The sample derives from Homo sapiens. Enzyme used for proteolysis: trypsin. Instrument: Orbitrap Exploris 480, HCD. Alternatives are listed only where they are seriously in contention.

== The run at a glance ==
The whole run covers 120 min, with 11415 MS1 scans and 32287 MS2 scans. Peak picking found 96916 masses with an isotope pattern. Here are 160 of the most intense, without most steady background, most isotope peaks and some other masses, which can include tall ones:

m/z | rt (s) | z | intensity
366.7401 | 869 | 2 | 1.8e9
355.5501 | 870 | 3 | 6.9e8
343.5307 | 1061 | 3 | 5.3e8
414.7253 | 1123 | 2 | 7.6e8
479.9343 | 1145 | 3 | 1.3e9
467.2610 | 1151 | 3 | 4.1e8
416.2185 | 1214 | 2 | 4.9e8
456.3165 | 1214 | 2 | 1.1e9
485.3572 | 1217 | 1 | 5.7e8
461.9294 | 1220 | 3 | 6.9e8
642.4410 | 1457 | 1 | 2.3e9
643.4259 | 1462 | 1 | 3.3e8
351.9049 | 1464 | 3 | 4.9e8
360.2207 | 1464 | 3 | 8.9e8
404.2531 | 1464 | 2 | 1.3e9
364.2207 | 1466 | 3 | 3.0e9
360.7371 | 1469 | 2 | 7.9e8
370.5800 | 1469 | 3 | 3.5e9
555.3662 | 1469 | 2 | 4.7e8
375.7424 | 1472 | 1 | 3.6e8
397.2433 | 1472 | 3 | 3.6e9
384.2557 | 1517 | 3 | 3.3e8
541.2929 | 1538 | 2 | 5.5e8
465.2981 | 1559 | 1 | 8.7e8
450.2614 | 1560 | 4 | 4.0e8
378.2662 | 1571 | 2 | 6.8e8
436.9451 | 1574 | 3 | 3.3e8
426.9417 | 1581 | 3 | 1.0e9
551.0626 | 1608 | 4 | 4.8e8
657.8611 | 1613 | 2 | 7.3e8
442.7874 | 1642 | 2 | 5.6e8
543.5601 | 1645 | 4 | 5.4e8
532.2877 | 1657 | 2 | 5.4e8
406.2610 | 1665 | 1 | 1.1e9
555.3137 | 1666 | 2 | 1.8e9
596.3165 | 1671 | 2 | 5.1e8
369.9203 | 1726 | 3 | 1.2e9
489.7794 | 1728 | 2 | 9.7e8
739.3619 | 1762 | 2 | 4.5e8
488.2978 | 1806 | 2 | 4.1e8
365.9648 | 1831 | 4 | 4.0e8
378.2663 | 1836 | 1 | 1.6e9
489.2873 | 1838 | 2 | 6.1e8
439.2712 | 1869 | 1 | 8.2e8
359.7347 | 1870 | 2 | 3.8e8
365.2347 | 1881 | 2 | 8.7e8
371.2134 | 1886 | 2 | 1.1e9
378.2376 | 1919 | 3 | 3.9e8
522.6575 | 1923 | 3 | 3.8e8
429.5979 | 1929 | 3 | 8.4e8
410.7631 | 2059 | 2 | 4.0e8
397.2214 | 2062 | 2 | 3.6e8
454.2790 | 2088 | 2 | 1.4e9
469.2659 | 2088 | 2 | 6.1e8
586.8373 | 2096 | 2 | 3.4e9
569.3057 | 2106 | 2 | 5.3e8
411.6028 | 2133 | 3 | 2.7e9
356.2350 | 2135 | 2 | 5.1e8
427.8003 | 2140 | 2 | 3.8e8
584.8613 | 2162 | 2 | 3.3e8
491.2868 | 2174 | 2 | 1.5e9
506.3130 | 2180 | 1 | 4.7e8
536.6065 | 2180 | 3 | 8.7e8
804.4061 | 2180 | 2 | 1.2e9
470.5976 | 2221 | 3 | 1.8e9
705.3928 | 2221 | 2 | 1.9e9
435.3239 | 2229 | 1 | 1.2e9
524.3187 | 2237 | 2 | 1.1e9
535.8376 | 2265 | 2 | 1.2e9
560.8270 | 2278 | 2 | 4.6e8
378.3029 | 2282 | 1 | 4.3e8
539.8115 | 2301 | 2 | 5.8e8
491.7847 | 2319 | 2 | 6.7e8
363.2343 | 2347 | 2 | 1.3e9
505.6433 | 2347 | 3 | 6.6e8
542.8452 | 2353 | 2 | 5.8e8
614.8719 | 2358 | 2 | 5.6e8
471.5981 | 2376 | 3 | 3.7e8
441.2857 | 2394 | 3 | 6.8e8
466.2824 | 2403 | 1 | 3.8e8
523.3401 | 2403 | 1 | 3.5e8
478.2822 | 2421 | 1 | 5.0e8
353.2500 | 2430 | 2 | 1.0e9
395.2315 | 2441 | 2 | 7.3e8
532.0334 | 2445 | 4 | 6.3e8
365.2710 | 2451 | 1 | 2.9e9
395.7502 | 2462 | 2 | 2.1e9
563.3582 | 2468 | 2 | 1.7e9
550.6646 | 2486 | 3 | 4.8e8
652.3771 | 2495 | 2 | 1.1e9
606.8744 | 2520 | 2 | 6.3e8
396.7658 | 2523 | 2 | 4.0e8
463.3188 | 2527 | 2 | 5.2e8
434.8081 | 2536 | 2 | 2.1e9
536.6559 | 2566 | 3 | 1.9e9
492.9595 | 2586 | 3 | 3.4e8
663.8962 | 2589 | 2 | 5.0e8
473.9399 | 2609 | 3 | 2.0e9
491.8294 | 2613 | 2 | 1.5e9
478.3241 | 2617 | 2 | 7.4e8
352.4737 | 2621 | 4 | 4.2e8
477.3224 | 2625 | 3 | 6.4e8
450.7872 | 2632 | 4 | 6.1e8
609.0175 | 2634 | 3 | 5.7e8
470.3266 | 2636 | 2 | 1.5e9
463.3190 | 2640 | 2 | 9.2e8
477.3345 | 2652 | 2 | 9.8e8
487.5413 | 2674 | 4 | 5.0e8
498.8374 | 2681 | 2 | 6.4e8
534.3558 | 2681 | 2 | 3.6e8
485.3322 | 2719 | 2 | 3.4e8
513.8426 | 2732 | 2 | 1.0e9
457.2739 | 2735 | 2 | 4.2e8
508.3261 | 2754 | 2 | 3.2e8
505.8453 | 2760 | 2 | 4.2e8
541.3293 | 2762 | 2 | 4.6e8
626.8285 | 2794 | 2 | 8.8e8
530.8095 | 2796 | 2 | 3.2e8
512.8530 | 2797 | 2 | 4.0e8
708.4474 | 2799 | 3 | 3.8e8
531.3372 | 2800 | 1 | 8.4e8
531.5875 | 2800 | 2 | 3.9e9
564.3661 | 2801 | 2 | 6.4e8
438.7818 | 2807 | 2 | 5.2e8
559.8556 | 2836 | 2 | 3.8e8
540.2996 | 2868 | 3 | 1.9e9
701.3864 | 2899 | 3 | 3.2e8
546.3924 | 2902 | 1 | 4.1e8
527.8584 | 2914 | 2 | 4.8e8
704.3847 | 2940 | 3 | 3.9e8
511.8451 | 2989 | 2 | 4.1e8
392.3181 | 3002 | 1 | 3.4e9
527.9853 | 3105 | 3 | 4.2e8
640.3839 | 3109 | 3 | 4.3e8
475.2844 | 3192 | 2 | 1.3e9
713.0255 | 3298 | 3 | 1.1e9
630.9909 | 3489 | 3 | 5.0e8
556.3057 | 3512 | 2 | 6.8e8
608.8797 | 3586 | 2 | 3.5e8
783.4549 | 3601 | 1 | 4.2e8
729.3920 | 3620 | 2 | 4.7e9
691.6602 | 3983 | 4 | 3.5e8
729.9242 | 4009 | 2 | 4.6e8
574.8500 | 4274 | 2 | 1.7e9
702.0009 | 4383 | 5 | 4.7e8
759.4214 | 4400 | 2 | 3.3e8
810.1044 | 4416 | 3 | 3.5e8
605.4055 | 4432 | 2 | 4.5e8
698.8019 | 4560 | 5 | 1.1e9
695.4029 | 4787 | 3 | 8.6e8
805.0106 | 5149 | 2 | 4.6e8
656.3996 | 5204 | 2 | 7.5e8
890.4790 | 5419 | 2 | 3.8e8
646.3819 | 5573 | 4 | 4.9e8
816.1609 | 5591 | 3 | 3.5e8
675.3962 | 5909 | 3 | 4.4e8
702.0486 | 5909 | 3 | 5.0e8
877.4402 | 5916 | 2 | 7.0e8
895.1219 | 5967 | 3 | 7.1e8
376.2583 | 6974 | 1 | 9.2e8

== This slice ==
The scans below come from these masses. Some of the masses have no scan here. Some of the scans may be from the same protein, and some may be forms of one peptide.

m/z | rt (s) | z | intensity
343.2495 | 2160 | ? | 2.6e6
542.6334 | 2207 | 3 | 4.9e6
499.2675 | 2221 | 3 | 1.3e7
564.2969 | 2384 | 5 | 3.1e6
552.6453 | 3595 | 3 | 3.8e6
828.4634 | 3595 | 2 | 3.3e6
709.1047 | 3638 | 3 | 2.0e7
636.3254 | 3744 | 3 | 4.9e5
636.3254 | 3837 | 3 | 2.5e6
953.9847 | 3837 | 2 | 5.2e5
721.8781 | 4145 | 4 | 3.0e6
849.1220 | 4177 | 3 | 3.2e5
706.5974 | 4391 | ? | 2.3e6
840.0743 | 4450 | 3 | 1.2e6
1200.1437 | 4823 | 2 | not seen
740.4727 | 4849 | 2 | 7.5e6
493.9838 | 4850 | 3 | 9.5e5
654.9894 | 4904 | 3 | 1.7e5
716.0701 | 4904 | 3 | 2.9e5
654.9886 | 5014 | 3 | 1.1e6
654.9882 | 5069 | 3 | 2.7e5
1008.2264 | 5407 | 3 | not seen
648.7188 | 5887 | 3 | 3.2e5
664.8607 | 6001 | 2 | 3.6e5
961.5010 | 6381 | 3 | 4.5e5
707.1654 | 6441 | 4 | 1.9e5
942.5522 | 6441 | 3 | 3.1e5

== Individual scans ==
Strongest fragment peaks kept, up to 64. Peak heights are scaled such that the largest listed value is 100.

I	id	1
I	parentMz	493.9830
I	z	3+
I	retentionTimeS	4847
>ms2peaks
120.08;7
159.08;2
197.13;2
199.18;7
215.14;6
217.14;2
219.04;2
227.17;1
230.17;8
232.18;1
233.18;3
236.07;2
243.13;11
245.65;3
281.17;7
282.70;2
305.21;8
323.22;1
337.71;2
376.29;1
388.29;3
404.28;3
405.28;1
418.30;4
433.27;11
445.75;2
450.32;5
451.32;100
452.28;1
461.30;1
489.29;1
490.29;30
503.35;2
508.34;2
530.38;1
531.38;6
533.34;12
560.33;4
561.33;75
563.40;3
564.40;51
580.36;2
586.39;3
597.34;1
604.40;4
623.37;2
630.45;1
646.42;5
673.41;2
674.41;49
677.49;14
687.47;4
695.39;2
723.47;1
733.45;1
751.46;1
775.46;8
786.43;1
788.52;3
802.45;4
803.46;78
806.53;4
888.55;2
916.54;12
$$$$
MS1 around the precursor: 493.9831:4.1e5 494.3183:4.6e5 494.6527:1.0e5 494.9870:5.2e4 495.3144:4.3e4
Possible identities:
1. [TMTpro]-QGALELIK[TMTpro] - very high
Protein: Complement C3 (C3, P01024)
Explained peaks:
451.32  y1
564.40  y2
282.70  y2^2+
677.49  y3
806.53  y4
433.27  b1
490.29  b2
561.33  b3
674.41  b4
803.46  b5
916.54  b6
788.52  y4-18
786.43  b5-17
405.28  a1
533.34  a3
646.42  a4
775.46  a5
888.55  a6
199.18  internal LI-28
215.14  internal LE-28
227.17  internal LI
243.13  internal LE
305.21  whole tag

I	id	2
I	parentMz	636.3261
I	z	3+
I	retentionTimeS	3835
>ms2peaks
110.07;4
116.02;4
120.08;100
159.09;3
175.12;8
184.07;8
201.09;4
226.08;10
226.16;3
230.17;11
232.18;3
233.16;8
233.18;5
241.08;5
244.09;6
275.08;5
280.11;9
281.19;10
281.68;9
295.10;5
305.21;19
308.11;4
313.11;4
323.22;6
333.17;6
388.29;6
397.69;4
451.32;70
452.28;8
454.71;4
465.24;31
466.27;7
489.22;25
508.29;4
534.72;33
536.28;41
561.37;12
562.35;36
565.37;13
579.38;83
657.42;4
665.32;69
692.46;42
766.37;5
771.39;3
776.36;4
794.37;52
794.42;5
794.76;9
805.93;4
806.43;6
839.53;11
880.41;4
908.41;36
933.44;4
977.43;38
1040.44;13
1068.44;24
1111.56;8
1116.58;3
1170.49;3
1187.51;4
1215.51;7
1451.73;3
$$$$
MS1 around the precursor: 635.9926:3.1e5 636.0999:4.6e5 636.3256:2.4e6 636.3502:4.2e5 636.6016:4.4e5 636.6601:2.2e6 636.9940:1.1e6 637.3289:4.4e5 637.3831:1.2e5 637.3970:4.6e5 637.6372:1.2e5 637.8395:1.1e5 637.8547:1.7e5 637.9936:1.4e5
Possible identities:
1. [TMTpro]-C[Carbamidomethyl]AEENC[Carbamidomethyl]FIQK[TMTpro] - very high
Protein: Complement C3 (C3, P01024)
Explained peaks:
451.32  y1
226.16  y1^2+
579.38  y2
692.46  y3
839.53  y4
465.24  b1
536.28  b2
665.32  b3
794.37  b4
908.41  b5
1068.44  b6
1215.51  b7
561.37  y2-18
562.35  y2-17
281.68  y2-17^2+
776.36  b4-18
508.29  a2
766.37  a4
880.41  a5
1040.44  a6
1187.51  a7
201.09  internal AE
226.08  internal EN-18
244.09  internal EN
275.08  internal NC[Carbamidomethyl]
280.11  internal C[Carbamidomethyl]F-28
308.11  internal C[Carbamidomethyl]F
120.08  immonium F
305.21  whole tag

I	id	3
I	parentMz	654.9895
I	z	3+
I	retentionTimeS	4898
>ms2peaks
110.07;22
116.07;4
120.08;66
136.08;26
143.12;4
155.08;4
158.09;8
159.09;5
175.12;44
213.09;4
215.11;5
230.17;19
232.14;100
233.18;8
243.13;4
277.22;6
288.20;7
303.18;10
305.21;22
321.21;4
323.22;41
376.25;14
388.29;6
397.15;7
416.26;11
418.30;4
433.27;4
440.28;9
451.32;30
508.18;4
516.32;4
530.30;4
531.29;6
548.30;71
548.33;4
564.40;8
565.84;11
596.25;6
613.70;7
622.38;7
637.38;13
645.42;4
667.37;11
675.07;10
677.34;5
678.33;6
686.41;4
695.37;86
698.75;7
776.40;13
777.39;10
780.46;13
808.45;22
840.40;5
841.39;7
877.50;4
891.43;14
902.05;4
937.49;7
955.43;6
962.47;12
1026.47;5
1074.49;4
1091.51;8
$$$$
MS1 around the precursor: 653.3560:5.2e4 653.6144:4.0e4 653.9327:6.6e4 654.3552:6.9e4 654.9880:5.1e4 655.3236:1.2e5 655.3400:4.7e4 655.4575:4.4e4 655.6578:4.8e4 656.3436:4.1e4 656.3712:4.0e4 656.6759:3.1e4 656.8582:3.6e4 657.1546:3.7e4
Possible identities:
1. [TMTpro]-AGDFLEAN[Deamidated]YM[Oxidation]NLQR - moderate
2. [TMTpro]-AGDFLEANYM[Oxidation]N[Deamidated]LQR - very low
These differ only in where the modification sits.
Protein: Complement C3 (C3, P01024)
Explained peaks (best match):
175.12  y1
303.18  y2
416.26  y3
530.30  y4
677.34  y5
840.40  y6
955.43  y7
1026.47  y8
376.25  b1
433.27  b2
548.30  b3
695.37  b4
808.45  b5
937.49  b6
158.09  y1-17
776.40  y6-64
891.43  y7-64
962.47  y8-64
1091.51  y9-64
667.37  a4
780.46  a5
243.13  internal LE
120.08  immonium F
136.08  immonium Y
305.21  whole tag

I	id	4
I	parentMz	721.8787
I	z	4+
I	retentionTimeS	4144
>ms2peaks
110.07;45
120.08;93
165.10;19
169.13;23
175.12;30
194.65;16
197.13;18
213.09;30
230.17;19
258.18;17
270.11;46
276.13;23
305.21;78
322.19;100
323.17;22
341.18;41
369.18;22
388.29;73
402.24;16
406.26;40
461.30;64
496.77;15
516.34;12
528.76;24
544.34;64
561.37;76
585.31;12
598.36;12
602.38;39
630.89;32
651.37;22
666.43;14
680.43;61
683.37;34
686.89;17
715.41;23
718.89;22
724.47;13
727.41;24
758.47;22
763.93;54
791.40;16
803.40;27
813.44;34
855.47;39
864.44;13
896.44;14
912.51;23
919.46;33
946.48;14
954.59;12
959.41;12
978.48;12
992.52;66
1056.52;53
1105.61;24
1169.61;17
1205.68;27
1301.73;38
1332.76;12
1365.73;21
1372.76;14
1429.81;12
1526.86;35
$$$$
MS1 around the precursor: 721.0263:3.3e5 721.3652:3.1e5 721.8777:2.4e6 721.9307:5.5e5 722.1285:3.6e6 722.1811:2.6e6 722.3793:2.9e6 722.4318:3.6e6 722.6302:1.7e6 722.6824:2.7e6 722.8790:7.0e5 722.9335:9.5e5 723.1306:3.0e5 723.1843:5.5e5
Possible identities:
1. QK[TMTpro]PDGVFQEDAPVIHQEM[Oxidation]IGGLR - high
Protein: Complement C3 (C3, P01024)
Explained peaks:
175.12  y1
402.24  y4
791.40  y7
919.46  y8
1056.52  y9
528.76  y9^2+
1169.61  y10
585.31  y10^2+
1365.73  y12
683.37  y12^2+
718.89  y13^2+
978.48  y17^2+
561.37  b2
598.36  y6-64
323.17  y6-17^2+
727.41  y7-64
855.47  y8-64
992.52  y9-64
496.77  y9-64^2+
1105.61  y10-64
1301.73  y12-64
651.37  y12-64^2+
1372.76  y13-64
686.89  y13-64^2+
896.44  y16-17^2+
946.48  y17-64^2+
544.34  b2-17
813.44  b5-17
912.51  b6-17
270.11  internal PDG
369.18  internal PDGV
110.07  immonium H
120.08  immonium F
305.21  whole tag

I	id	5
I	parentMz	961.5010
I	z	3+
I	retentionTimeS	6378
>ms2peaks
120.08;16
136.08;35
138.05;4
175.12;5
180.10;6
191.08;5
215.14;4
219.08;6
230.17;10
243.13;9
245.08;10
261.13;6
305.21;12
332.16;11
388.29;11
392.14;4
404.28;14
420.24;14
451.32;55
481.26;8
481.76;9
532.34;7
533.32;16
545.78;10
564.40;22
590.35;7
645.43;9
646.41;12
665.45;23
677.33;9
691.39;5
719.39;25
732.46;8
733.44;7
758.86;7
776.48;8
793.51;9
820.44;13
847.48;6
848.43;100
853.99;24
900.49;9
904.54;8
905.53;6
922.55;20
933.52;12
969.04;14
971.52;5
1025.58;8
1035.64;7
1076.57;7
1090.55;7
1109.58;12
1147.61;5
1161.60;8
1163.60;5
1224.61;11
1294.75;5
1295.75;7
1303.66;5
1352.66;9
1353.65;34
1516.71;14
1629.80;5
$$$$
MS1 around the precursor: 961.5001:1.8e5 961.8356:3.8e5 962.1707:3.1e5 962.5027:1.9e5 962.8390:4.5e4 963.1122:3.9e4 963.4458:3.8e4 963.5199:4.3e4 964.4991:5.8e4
Possible identities:
1. [TMTpro]-VQ[Deamidated]LSNDFDEYIM[Oxidation]AIEQTIK[TMTpro] - moderate
2. [TMTpro]-VQLSN[Deamidated]DFDEYIM[Oxidation]AIEQTIK[TMTpro] - very low
These differ only in where the modification sits.
Protein: Complement C3 (C3, P01024)
Explained peaks (best match):
451.32  y1
564.40  y2
665.45  y3
793.51  y4
922.55  y5
1035.64  y6
404.28  b1
533.32  b2
646.41  b3
733.44  b4
847.48  b5
1109.58  b7
1224.61  b8
1353.65  b9
1516.71  b10
1629.80  b11
776.48  y4-17
904.54  y5-18
905.53  y5-17
191.08  internal M[Oxidation]A-28
215.14  internal TI
219.08  internal M[Oxidation]A
243.13  internal Q[Deamidated]L
245.08  internal DE
261.13  internal IM[Oxidation]
332.16  internal IM[Oxidation]A
392.14  internal FDE
120.08  immonium F
136.08  immonium Y
305.21  whole tag

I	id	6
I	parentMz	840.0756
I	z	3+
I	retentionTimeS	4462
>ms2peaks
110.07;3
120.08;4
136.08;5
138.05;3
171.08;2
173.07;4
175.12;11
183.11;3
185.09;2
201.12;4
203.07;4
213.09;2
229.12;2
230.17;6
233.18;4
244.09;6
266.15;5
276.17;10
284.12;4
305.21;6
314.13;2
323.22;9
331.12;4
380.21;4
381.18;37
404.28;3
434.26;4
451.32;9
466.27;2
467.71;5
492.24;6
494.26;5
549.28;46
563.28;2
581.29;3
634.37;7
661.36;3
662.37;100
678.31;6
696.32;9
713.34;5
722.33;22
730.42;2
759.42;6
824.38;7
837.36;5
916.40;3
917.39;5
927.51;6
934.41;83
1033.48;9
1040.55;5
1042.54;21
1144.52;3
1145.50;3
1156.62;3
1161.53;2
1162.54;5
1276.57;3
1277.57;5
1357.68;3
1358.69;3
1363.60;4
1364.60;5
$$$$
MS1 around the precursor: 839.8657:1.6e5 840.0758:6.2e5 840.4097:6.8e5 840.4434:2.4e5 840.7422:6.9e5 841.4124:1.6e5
Possible identities:
1. [TMTpro]-EDIPPADLSDQVPDTESETR - very high
Protein: Complement C3 (C3, P01024)
Explained peaks:
175.12  y1
276.17  y2
492.24  y4
722.33  y6
837.36  y7
934.41  y8
467.71  y8^2+
1033.48  y9
1161.53  y10
1276.57  y11
1363.60  y12
434.26  b1
549.28  b2
662.37  b3
759.42  b4
927.51  b6
1042.54  b7
1357.68  b10
916.40  y8-18
917.39  y8-17
1144.52  y10-17
634.37  a3
183.11  internal LS-18
185.09  internal PD-28
201.12  internal LS
203.07  internal SD
213.09  internal PD
229.12  internal DI
244.09  internal DQ
266.15  internal PPA
284.12  internal PAD
314.13  internal PDT
331.12  internal SDQ
381.18  internal PPAD
494.26  internal PPADL
581.29  internal PPADLS
305.21  whole tag
1358.69  b10 isotope
1364.60  y12 isotope

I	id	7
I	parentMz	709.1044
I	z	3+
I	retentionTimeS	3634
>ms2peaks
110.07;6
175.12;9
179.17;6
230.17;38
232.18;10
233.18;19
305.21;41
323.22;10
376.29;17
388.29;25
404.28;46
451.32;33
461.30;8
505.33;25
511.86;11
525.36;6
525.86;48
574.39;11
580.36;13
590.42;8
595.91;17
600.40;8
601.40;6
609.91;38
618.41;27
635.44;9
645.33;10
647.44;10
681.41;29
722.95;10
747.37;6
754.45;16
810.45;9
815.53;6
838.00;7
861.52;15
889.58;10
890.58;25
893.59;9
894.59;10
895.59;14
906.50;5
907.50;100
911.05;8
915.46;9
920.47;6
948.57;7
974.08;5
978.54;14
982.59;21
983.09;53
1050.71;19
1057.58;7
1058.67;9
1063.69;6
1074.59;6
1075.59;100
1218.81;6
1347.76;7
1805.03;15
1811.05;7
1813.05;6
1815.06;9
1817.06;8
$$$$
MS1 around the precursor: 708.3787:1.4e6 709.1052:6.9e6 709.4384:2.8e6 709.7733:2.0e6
Possible identities:
1. [TMTpro]-VTIK[TMTpro]PAPETEK[TMTpro] - very high
Protein: Complement C3 (C3, P01024)
Explained peaks:
451.32  y1
580.36  y2
681.41  y3
810.45  y4
907.50  y5
978.54  y6
1075.59  y7
754.45  y8^2+
861.52  y10^2+
404.28  b1
505.33  b2
618.41  b3
1050.71  b4
525.86  b4^2+
574.39  b5^2+
1218.81  b6
609.91  b6^2+
722.95  b8^2+
838.00  b10^2+
1057.58  y7-18
600.40  b3-18
601.40  b6-17^2+
376.29  a1
590.42  a3
647.44  internal TIK[TMTpro]
305.21  whole tag

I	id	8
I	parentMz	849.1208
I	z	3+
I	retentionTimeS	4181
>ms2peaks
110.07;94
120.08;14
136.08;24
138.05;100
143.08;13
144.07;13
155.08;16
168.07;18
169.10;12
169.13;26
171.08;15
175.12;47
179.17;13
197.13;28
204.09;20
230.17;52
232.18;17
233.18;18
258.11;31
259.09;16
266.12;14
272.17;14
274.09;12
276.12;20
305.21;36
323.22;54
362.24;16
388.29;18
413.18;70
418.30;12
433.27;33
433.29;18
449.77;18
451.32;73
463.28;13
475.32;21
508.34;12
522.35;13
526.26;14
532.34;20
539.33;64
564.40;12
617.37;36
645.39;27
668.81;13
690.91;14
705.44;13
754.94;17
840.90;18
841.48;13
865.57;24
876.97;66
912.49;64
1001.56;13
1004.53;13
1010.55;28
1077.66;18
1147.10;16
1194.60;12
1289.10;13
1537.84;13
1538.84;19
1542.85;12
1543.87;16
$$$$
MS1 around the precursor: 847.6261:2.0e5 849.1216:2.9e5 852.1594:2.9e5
Possible identities:
1. [TMTpro]-QK[TMTpro]PDGVFQEDAPVIHQE - very high
Protein: Complement C3 (C3, P01024)
Explained peaks:
276.12  y2
413.18  y3
526.26  y4
840.90  y15^2+
433.27  b1
865.57  b2
433.29  b2^2+
1077.66  b4
539.33  b4^2+
617.37  b6^2+
690.91  b7^2+
754.94  b8^2+
876.97  b10^2+
912.49  b11^2+
1010.55  b13^2+
258.11  y2-18
259.09  y2-17
1001.56  b13-18^2+
169.10  internal AP
169.13  internal PV-28
197.13  internal PV
266.12  internal HQ
645.39  internal K[TMTpro]PD
110.07  immonium H
120.08  immonium F
305.21  whole tag

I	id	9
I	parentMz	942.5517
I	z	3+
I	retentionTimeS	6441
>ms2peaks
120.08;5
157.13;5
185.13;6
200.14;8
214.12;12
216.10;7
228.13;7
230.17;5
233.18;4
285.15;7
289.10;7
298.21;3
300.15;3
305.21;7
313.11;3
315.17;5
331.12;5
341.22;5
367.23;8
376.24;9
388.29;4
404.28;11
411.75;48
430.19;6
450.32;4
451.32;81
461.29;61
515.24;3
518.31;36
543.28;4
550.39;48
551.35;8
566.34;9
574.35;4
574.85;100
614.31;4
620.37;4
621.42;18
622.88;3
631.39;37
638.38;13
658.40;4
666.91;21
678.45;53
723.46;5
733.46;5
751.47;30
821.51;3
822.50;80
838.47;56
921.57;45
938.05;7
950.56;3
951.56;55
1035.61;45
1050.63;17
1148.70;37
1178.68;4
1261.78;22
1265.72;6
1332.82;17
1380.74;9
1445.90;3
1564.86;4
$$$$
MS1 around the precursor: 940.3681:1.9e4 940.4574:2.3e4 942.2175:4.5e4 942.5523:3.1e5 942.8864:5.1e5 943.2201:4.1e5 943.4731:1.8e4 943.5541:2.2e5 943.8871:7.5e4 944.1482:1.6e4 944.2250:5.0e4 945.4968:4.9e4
Possible identities:
1. [TMTpro]-VFSLAVNLIAIDSQVLC[Carbamidomethyl]GAVK[TMTpro] - very high
Protein: Complement C3 (C3, P01024)
Explained peaks:
451.32  y1
550.39  y2
621.42  y3
678.45  y4
838.47  y5
951.56  y6
1050.63  y7
1178.68  y8
1265.72  y9
1380.74  y10
1564.86  y12
404.28  b1
551.35  b2
638.38  b3
751.47  b4
822.50  b5
921.57  b6
1035.61  b7
1148.70  b8
1261.78  b9
1332.82  b10
1445.90  b11
620.37  b3-18
733.46  b4-18
157.13  internal LA-28
185.13  internal LA
200.14  internal NL-28
214.12  internal VN
216.10  internal SQ
228.13  internal NL
285.15  internal AVN
289.10  internal C[Carbamidomethyl]GA
298.21  internal LIA
300.15  internal AID
313.11  internal DSQ-18
315.17  internal SQV
331.12  internal DSQ
341.22  internal NLI
430.19  internal DSQV
120.08  immonium F
305.21  whole tag

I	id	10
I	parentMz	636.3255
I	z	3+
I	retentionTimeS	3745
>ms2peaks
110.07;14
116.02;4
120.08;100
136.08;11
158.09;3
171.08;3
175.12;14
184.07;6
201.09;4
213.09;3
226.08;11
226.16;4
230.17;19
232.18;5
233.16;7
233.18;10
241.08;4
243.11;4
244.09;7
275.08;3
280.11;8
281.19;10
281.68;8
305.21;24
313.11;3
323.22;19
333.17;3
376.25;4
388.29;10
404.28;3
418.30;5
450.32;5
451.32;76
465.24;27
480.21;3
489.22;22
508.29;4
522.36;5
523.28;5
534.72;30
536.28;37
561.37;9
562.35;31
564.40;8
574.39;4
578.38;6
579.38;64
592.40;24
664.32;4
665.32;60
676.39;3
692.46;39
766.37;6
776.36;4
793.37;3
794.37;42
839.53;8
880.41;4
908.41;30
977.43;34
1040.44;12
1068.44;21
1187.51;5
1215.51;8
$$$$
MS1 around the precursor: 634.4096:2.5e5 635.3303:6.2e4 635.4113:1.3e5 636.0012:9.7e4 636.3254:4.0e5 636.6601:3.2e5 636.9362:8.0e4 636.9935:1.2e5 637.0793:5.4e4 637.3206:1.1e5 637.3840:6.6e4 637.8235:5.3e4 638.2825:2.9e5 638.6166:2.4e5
The same precursor as scan 2. Recurring here: scan 2's b5, b6, b7, y1, y1^2+, y2, y3 and y4.
Possible identities:
1. [TMTpro]-C[Carbamidomethyl]AEENC[Carbamidomethyl]FIQK[TMTpro] - very high
Protein: Complement C3 (C3, P01024)
Explained peaks:
451.32  y1
226.16  y1^2+
579.38  y2
692.46  y3
839.53  y4
465.24  b1
536.28  b2
665.32  b3
794.37  b4
908.41  b5
1068.44  b6
1215.51  b7
561.37  y2-18
562.35  y2-17
281.68  y2-17^2+
776.36  b4-18
508.29  a2
766.37  a4
880.41  a5
1040.44  a6
1187.51  a7
201.09  internal AE
226.08  internal EN-18
244.09  internal EN
275.08  internal NC[Carbamidomethyl]
120.08  immonium F
305.21  whole tag

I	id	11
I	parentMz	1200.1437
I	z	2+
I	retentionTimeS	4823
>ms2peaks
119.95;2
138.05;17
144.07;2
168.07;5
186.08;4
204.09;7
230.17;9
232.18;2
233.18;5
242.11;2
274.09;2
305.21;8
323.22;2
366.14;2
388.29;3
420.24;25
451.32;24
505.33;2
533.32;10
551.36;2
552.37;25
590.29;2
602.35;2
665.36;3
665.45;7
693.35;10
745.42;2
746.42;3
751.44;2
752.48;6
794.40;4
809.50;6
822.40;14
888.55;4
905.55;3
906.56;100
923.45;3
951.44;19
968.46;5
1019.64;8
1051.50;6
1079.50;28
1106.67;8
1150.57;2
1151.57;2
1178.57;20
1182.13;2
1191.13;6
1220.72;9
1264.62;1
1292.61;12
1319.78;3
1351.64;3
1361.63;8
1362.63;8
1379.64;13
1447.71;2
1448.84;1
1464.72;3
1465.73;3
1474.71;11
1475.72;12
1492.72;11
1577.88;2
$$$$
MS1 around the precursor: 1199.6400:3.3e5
Possible identities:
1. [TMTpro]-DIC[Carbamidomethyl]EEQVNSLPGSITK[TMTpro] at M+1 - very high
Protein: Complement C3 (C3, P01024)
Explained peaks:
451.32  y1
552.37  y2
665.45  y3
752.48  y4
809.50  y5
906.56  y6
1019.64  y7
1106.67  y8
1220.72  y9
1319.78  y10
420.24  b1
533.32  b2
693.35  b3
822.40  b4
951.44  b5
1079.50  b6
1178.57  b7
1292.61  b8
1379.64  b9
1492.72  b10
888.55  y6-18
602.35  y9-17^2+
1361.63  b9-18
1474.71  b10-18
505.33  a2
665.36  a3
794.40  a4
923.45  a5
1051.50  a6
1150.57  a7
1264.62  a8
1351.64  a9
1464.72  a10
1191.13  precursor-17^2+
242.11  internal PGS
305.21  whole tag
1151.57  a7 isotope
1362.63  b9-18 isotope
1465.73  a10 isotope
1475.72  b10-18 isotope

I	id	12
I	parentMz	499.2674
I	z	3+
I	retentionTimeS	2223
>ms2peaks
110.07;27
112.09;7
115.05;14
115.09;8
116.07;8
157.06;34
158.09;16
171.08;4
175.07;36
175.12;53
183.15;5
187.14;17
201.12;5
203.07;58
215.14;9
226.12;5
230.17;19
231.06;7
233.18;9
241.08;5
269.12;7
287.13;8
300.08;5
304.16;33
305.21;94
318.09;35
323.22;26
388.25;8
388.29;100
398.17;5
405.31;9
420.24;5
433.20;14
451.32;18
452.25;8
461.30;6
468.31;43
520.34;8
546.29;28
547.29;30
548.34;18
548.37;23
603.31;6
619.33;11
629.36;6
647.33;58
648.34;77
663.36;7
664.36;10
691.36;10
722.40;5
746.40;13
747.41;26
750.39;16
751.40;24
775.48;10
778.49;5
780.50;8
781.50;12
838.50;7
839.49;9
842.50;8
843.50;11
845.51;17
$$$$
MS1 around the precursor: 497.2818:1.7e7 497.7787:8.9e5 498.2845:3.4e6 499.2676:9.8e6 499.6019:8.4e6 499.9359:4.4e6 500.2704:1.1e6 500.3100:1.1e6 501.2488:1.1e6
Possible identities:
1. SDDK[TMTpro]VTLEER - very high
Protein: Complement C3 (C3, P01024)
Explained peaks:
175.12  y1
304.16  y2
433.20  y3
546.29  y4
647.33  y5
746.40  y6
203.07  b2
318.09  b3
750.39  b4
158.09  y1-17
287.13  y2-17
300.08  b3-18
175.07  a2
722.40  a4
663.36  internal DDK[TMTpro]
112.09  immonium R-17
305.21  whole tag

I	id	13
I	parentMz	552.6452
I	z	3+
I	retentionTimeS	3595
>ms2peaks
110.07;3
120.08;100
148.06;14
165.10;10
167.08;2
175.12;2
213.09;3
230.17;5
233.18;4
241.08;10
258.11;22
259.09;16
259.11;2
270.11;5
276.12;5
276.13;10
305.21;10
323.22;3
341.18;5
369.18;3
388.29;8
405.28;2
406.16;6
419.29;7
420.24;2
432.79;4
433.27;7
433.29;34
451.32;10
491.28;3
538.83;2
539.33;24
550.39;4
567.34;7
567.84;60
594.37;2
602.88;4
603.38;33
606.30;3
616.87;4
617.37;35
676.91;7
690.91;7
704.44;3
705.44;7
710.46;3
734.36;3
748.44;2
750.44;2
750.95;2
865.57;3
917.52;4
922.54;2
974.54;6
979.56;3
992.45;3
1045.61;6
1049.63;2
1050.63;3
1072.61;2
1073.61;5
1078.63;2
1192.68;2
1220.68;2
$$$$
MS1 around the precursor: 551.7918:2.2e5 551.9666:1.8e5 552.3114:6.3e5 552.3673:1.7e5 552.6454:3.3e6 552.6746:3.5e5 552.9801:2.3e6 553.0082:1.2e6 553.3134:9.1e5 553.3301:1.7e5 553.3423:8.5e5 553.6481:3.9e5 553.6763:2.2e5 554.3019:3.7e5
Relative to scan 8, this peptide measures about 889.43 Da lighter. The peaks in common include that scan's b1, b2, b2^2+, b4^2+, b6^2+, b7^2+ and y2.
Possible identities:
1. [TMTpro]-QK[TMTpro]PDGVFQE - very high
Protein: Complement C3 (C3, P01024)
Explained peaks:
148.06  y1
276.12  y2
433.27  b1
865.57  b2
433.29  b2^2+
539.33  b4^2+
567.84  b5^2+
617.37  b6^2+
690.91  b7^2+
258.11  y2-18
259.09  y2-17
406.16  y3-17
405.28  a1
213.09  internal PD
270.11  internal PDG
276.13  internal FQ
369.18  internal PDGV
120.08  immonium F
305.21  whole tag

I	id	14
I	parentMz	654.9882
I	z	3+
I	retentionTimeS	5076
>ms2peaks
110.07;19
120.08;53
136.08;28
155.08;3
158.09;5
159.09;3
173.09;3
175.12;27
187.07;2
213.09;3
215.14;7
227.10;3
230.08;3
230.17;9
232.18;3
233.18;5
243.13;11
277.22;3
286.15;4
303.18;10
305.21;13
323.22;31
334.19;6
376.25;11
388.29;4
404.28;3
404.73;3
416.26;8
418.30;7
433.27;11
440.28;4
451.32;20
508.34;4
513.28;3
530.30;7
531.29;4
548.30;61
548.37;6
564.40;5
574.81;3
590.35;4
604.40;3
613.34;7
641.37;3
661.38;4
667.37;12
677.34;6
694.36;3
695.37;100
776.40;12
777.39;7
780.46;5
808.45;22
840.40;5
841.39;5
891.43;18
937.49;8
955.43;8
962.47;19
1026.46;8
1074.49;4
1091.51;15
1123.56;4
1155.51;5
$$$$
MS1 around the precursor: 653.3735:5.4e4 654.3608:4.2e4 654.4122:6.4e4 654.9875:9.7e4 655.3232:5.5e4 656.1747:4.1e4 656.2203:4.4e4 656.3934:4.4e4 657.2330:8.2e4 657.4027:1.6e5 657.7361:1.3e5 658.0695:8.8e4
Possible identities:
1. [TMTpro]-AGDFLEAN[Deamidated]YM[Oxidation]NLQR - very high
Protein: Complement C3 (C3, P01024)
Explained peaks:
175.12  y1
303.18  y2
416.26  y3
530.30  y4
677.34  y5
840.40  y6
955.43  y7
1026.46  y8
1155.51  y9
376.25  b1
433.27  b2
548.30  b3
695.37  b4
808.45  b5
937.49  b6
1123.56  b8
158.09  y1-17
286.15  y2-17
513.28  y4-17
613.34  y5-64
776.40  y6-64
891.43  y7-64
962.47  y8-64
1091.51  y9-64
667.37  a4
780.46  a5
187.07  internal AN[Deamidated]
215.14  internal LE-28
243.13  internal LE
120.08  immonium F
136.08  immonium Y
305.21  whole tag

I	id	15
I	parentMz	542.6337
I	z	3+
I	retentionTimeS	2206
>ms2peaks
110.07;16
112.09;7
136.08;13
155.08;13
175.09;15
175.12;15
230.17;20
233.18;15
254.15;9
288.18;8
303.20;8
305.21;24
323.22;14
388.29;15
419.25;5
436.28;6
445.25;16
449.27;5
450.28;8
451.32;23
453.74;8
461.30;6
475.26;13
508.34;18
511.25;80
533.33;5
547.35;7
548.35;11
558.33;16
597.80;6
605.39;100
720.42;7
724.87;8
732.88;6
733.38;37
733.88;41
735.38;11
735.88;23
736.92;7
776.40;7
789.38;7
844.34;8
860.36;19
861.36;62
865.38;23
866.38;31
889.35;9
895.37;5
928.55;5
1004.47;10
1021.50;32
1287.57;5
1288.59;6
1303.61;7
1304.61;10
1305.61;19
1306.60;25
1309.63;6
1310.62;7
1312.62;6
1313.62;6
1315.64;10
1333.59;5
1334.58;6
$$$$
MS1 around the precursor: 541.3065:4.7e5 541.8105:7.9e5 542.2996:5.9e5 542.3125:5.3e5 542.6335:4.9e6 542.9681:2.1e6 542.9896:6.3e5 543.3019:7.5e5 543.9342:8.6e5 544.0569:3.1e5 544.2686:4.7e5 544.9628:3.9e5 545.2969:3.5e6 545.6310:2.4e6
Possible identities:
1. [TMTpro]-NRW[Oxidation]EDPGK[TMTpro] - moderate
Protein: Complement C3 (C3, P01024), if the peptide is right
Explained peaks:
451.32  y1
508.34  y2
605.39  y3
303.20  y3^2+
720.42  y4
419.25  b1
288.18  b2^2+
453.74  b4^2+
1021.50  b5
511.25  b5^2+
558.33  b2-17
1004.47  b5-17
112.09  immonium R-17
305.21  whole tag

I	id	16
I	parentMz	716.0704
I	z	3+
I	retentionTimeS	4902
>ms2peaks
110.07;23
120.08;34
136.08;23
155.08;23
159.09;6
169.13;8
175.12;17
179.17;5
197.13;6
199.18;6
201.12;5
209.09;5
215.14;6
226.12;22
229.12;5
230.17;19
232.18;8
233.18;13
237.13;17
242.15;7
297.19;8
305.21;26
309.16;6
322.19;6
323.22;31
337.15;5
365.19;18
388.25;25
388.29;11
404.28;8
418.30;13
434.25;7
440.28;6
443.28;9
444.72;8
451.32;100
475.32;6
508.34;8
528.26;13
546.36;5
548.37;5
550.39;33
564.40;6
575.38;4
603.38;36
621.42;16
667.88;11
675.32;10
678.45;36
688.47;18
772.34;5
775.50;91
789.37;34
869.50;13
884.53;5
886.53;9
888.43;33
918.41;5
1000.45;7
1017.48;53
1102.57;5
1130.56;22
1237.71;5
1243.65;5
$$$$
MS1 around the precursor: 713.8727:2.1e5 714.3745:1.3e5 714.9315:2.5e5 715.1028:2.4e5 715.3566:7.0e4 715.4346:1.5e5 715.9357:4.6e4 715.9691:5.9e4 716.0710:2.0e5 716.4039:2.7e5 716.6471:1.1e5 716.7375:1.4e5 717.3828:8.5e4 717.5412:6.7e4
Possible identities:
1. VHQYFNVELIQPGAVK[TMTpro] - very high
Protein: Complement C3 (C3, P01024)
Explained peaks:
451.32  y1
550.39  y2
621.42  y3
678.45  y4
775.50  y5
388.25  y5^2+
237.13  b2
365.19  b3
528.26  b4
675.32  b5
789.37  b6
888.43  b7
444.72  b7^2+
1017.48  b8
1130.56  b9
1243.65  b10
886.53  y6-17
772.34  b6-17
1000.45  b8-17
1102.57  a9
155.08  internal PG
201.12  internal VE-28
226.12  internal QP
229.12  internal VE
242.15  internal IQ
110.07  immonium H
120.08  immonium F
136.08  immonium Y
305.21  whole tag

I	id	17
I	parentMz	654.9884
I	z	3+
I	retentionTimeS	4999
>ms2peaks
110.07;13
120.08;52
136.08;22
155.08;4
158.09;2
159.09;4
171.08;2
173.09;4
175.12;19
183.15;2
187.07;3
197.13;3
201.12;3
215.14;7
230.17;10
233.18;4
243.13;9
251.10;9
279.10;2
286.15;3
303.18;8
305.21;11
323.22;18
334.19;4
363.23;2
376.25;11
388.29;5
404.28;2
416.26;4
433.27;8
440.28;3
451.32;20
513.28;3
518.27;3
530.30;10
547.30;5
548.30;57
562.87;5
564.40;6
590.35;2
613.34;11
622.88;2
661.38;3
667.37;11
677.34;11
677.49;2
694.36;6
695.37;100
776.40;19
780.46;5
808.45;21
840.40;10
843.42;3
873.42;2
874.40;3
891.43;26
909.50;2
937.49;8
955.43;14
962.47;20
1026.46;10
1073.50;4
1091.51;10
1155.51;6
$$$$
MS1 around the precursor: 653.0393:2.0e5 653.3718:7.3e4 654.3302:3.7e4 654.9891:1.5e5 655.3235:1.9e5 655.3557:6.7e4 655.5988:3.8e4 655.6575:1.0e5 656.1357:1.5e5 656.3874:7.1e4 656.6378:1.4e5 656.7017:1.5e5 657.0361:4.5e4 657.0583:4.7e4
Same precursor as scan 14. Recurring here: that scan's y2, y3, y4, y5, y6, y7, y8 and y9.
Possible identities:
1. [TMTpro]-AGDFLEAN[Deamidated]YM[Oxidation]NLQR - very high
Protein: Complement C3 (C3, P01024)
Explained peaks:
175.12  y1
303.18  y2
416.26  y3
530.30  y4
677.34  y5
840.40  y6
955.43  y7
1026.46  y8
1155.51  y9
376.25  b1
433.27  b2
548.30  b3
695.37  b4
808.45  b5
937.49  b6
158.09  y1-17
286.15  y2-17
513.28  y4-17
613.34  y5-64
776.40  y6-64
891.43  y7-64
962.47  y8-64
1091.51  y9-64
667.37  a4
780.46  a5
909.50  a6
187.07  internal AN[Deamidated]
215.14  internal LE-28
243.13  internal LE
251.10  internal N[Deamidated]Y-28
279.10  internal N[Deamidated]Y
120.08  immonium F
136.08  immonium Y
305.21  whole tag

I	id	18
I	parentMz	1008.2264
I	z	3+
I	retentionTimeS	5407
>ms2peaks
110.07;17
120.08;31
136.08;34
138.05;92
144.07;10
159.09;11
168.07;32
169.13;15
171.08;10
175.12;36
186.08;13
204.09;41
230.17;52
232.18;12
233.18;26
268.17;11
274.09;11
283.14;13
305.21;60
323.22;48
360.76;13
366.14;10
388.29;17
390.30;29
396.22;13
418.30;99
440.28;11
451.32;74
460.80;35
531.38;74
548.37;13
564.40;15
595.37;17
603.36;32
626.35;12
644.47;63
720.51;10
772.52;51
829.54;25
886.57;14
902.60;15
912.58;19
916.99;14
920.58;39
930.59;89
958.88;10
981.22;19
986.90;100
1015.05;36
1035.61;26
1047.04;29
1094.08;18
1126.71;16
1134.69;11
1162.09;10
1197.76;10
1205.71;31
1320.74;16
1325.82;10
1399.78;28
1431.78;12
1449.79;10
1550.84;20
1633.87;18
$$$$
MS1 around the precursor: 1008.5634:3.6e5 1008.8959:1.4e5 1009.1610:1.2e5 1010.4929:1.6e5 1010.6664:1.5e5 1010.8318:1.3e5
Possible identities:
1. [TMTpro]-ILLQGTPVAQM[Oxidation]TEDAVDAERLK[TMTpro] - very high
Protein: Complement C3 (C3, P01024)
Explained peaks:
451.32  y1
564.40  y2
720.51  y3
360.76  y3^2+
920.58  y5
460.80  y5^2+
1035.61  y6
1134.69  y7
1205.71  y8
603.36  y8^2+
1320.74  y9
1449.79  y10
1550.84  y11
1047.04  y16^2+
418.30  b1
531.38  b2
644.47  b3
772.52  b4
829.54  b5
930.59  b6
1126.71  b8
1197.76  b9
1325.82  b10
1431.78  y10-18
1633.87  y12-64
1015.05  y16-64^2+
912.58  b6-18
390.30  a1
902.60  a6
986.90  precursor-64^3+
268.17  internal PVA
396.22  internal PVAQ
305.21  whole tag

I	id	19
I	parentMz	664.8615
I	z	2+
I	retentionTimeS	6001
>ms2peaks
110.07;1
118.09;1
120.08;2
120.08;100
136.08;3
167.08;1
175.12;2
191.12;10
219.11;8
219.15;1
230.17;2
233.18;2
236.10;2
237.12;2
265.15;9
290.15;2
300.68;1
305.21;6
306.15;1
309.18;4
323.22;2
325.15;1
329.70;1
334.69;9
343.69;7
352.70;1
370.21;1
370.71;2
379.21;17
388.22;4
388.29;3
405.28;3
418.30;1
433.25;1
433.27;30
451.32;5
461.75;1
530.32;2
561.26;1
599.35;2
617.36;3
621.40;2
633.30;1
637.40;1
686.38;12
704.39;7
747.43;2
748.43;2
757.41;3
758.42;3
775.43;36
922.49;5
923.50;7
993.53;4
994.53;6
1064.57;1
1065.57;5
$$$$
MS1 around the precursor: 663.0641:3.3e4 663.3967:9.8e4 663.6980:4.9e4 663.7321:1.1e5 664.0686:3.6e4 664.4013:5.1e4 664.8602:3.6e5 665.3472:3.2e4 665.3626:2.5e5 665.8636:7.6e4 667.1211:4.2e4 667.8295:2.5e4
Possible identities:
1. [TMTpro]-QPSSAFAAFV - very high
Protein: Complement C3 (C3, P01024)
Explained peaks:
118.09  y1
265.15  y2
433.27  b1
530.32  b2
617.36  b3
704.39  b4
775.43  b5
922.49  b6
993.53  b7
1064.57  b8
599.35  b3-18
686.38  b4-18
757.41  b5-18
405.28  a1
747.43  a5
191.12  internal AF-28
219.11  internal AF
290.15  internal AFA
306.15  internal SAF
561.26  internal PSSAFA
120.08  immonium F
305.21  whole tag

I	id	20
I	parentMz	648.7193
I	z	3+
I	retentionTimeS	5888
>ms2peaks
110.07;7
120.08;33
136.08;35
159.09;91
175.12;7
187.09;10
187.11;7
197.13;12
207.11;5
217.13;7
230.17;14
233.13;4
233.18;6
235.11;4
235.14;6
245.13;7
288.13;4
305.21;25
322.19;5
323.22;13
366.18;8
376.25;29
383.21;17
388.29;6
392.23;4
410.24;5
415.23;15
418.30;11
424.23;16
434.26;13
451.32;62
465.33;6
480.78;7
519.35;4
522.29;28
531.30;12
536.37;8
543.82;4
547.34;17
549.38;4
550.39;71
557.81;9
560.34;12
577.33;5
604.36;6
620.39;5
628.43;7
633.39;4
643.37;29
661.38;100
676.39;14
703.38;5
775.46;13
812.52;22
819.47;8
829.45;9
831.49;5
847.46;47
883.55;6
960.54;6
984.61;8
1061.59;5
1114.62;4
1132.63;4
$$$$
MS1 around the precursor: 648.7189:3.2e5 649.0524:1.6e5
Possible identities:
1. [TMTpro]-APSTWLTAYVVK[TMTpro] - very high
Protein: Complement C3 (C3, P01024)
Explained peaks:
451.32  y1
550.39  y2
812.52  y4
883.55  y5
984.61  y6
376.25  b1
560.34  b3
661.38  b4
847.46  b5
960.54  b6
1061.59  b7
1132.63  b8
643.37  b4-18
829.45  b5-18
1114.62  b8-18
633.39  a4
819.47  a5
207.11  internal AY-28
235.11  internal AY
288.13  internal TW
136.08  immonium Y
159.09  immonium W
305.21  whole tag

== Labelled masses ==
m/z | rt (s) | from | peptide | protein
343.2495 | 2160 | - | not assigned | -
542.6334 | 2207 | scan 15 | [TMTpro]-NRW[Oxidation]EDPGK[TMTpro] (uncertain) | C3, if the peptide is right
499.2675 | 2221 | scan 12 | SDDK[TMTpro]VTLEER | C3
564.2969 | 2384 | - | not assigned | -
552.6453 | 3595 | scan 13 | [TMTpro]-QK[TMTpro]PDGVFQE | C3
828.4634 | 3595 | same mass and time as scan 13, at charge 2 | [TMTpro]-QK[TMTpro]PDGVFQE | C3
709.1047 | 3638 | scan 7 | [TMTpro]-VTIK[TMTpro]PAPETEK[TMTpro] | C3
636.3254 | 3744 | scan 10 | [TMTpro]-C[Carbamidomethyl]AEENC[Carbamidomethyl]FIQK[TMTpro] | C3
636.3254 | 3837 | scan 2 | [TMTpro]-C[Carbamidomethyl]AEENC[Carbamidomethyl]FIQK[TMTpro] | C3
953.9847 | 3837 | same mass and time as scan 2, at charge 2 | [TMTpro]-C[Carbamidomethyl]AEENC[Carbamidomethyl]FIQK[TMTpro] | C3
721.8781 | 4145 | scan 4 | QK[TMTpro]PDGVFQEDAPVIHQEM[Oxidation]IGGLR | C3
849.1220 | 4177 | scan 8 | [TMTpro]-QK[TMTpro]PDGVFQEDAPVIHQE | C3
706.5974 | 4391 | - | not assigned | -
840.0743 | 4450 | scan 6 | [TMTpro]-EDIPPADLSDQVPDTESETR | C3
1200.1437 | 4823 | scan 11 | [TMTpro]-DIC[Carbamidomethyl]EEQVNSLPGSITK[TMTpro] at M+1 | C3
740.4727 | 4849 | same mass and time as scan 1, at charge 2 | [TMTpro]-QGALELIK[TMTpro] | C3
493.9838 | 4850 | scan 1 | [TMTpro]-QGALELIK[TMTpro] | C3
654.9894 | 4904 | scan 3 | [TMTpro]-AGDFLEAN[Deamidated]YM[Oxidation]NLQR (site uncertain) | C3
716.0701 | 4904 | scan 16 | VHQYFNVELIQPGAVK[TMTpro] | C3
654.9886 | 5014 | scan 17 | [TMTpro]-AGDFLEAN[Deamidated]YM[Oxidation]NLQR | C3
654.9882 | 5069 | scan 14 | [TMTpro]-AGDFLEAN[Deamidated]YM[Oxidation]NLQR | C3
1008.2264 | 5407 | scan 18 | [TMTpro]-ILLQGTPVAQM[Oxidation]TEDAVDAERLK[TMTpro] | C3
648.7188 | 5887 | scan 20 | [TMTpro]-APSTWLTAYVVK[TMTpro] | C3
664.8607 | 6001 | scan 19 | [TMTpro]-QPSSAFAAFV | C3
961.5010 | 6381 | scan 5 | [TMTpro]-VQ[Deamidated]LSNDFDEYIM[Oxidation]AIEQTIK[TMTpro] (site uncertain) | C3
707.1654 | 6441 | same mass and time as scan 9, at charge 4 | [TMTpro]-VFSLAVNLIAIDSQVLC[Carbamidomethyl]GAVK[TMTpro] | C3
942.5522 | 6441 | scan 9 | [TMTpro]-VFSLAVNLIAIDSQVLC[Carbamidomethyl]GAVK[TMTpro] | C3

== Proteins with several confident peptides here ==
- Scans 1, 2, 3, 4, 5, 6, 7, 8, 9, 10, 11, 12, 13, 14, 16, 17, 18, 19 and 20: 16 peptides of Complement C3 (C3, P01024). These scans cover residues 960-1001, 1043-1050, 1061-1070, 1073-1105, 1112-1134, 1156-1185, 1365-1375, 1463-1478, 1513-1532 and 1552-1570 of its 1663 residues. Scan 15 may belong here too.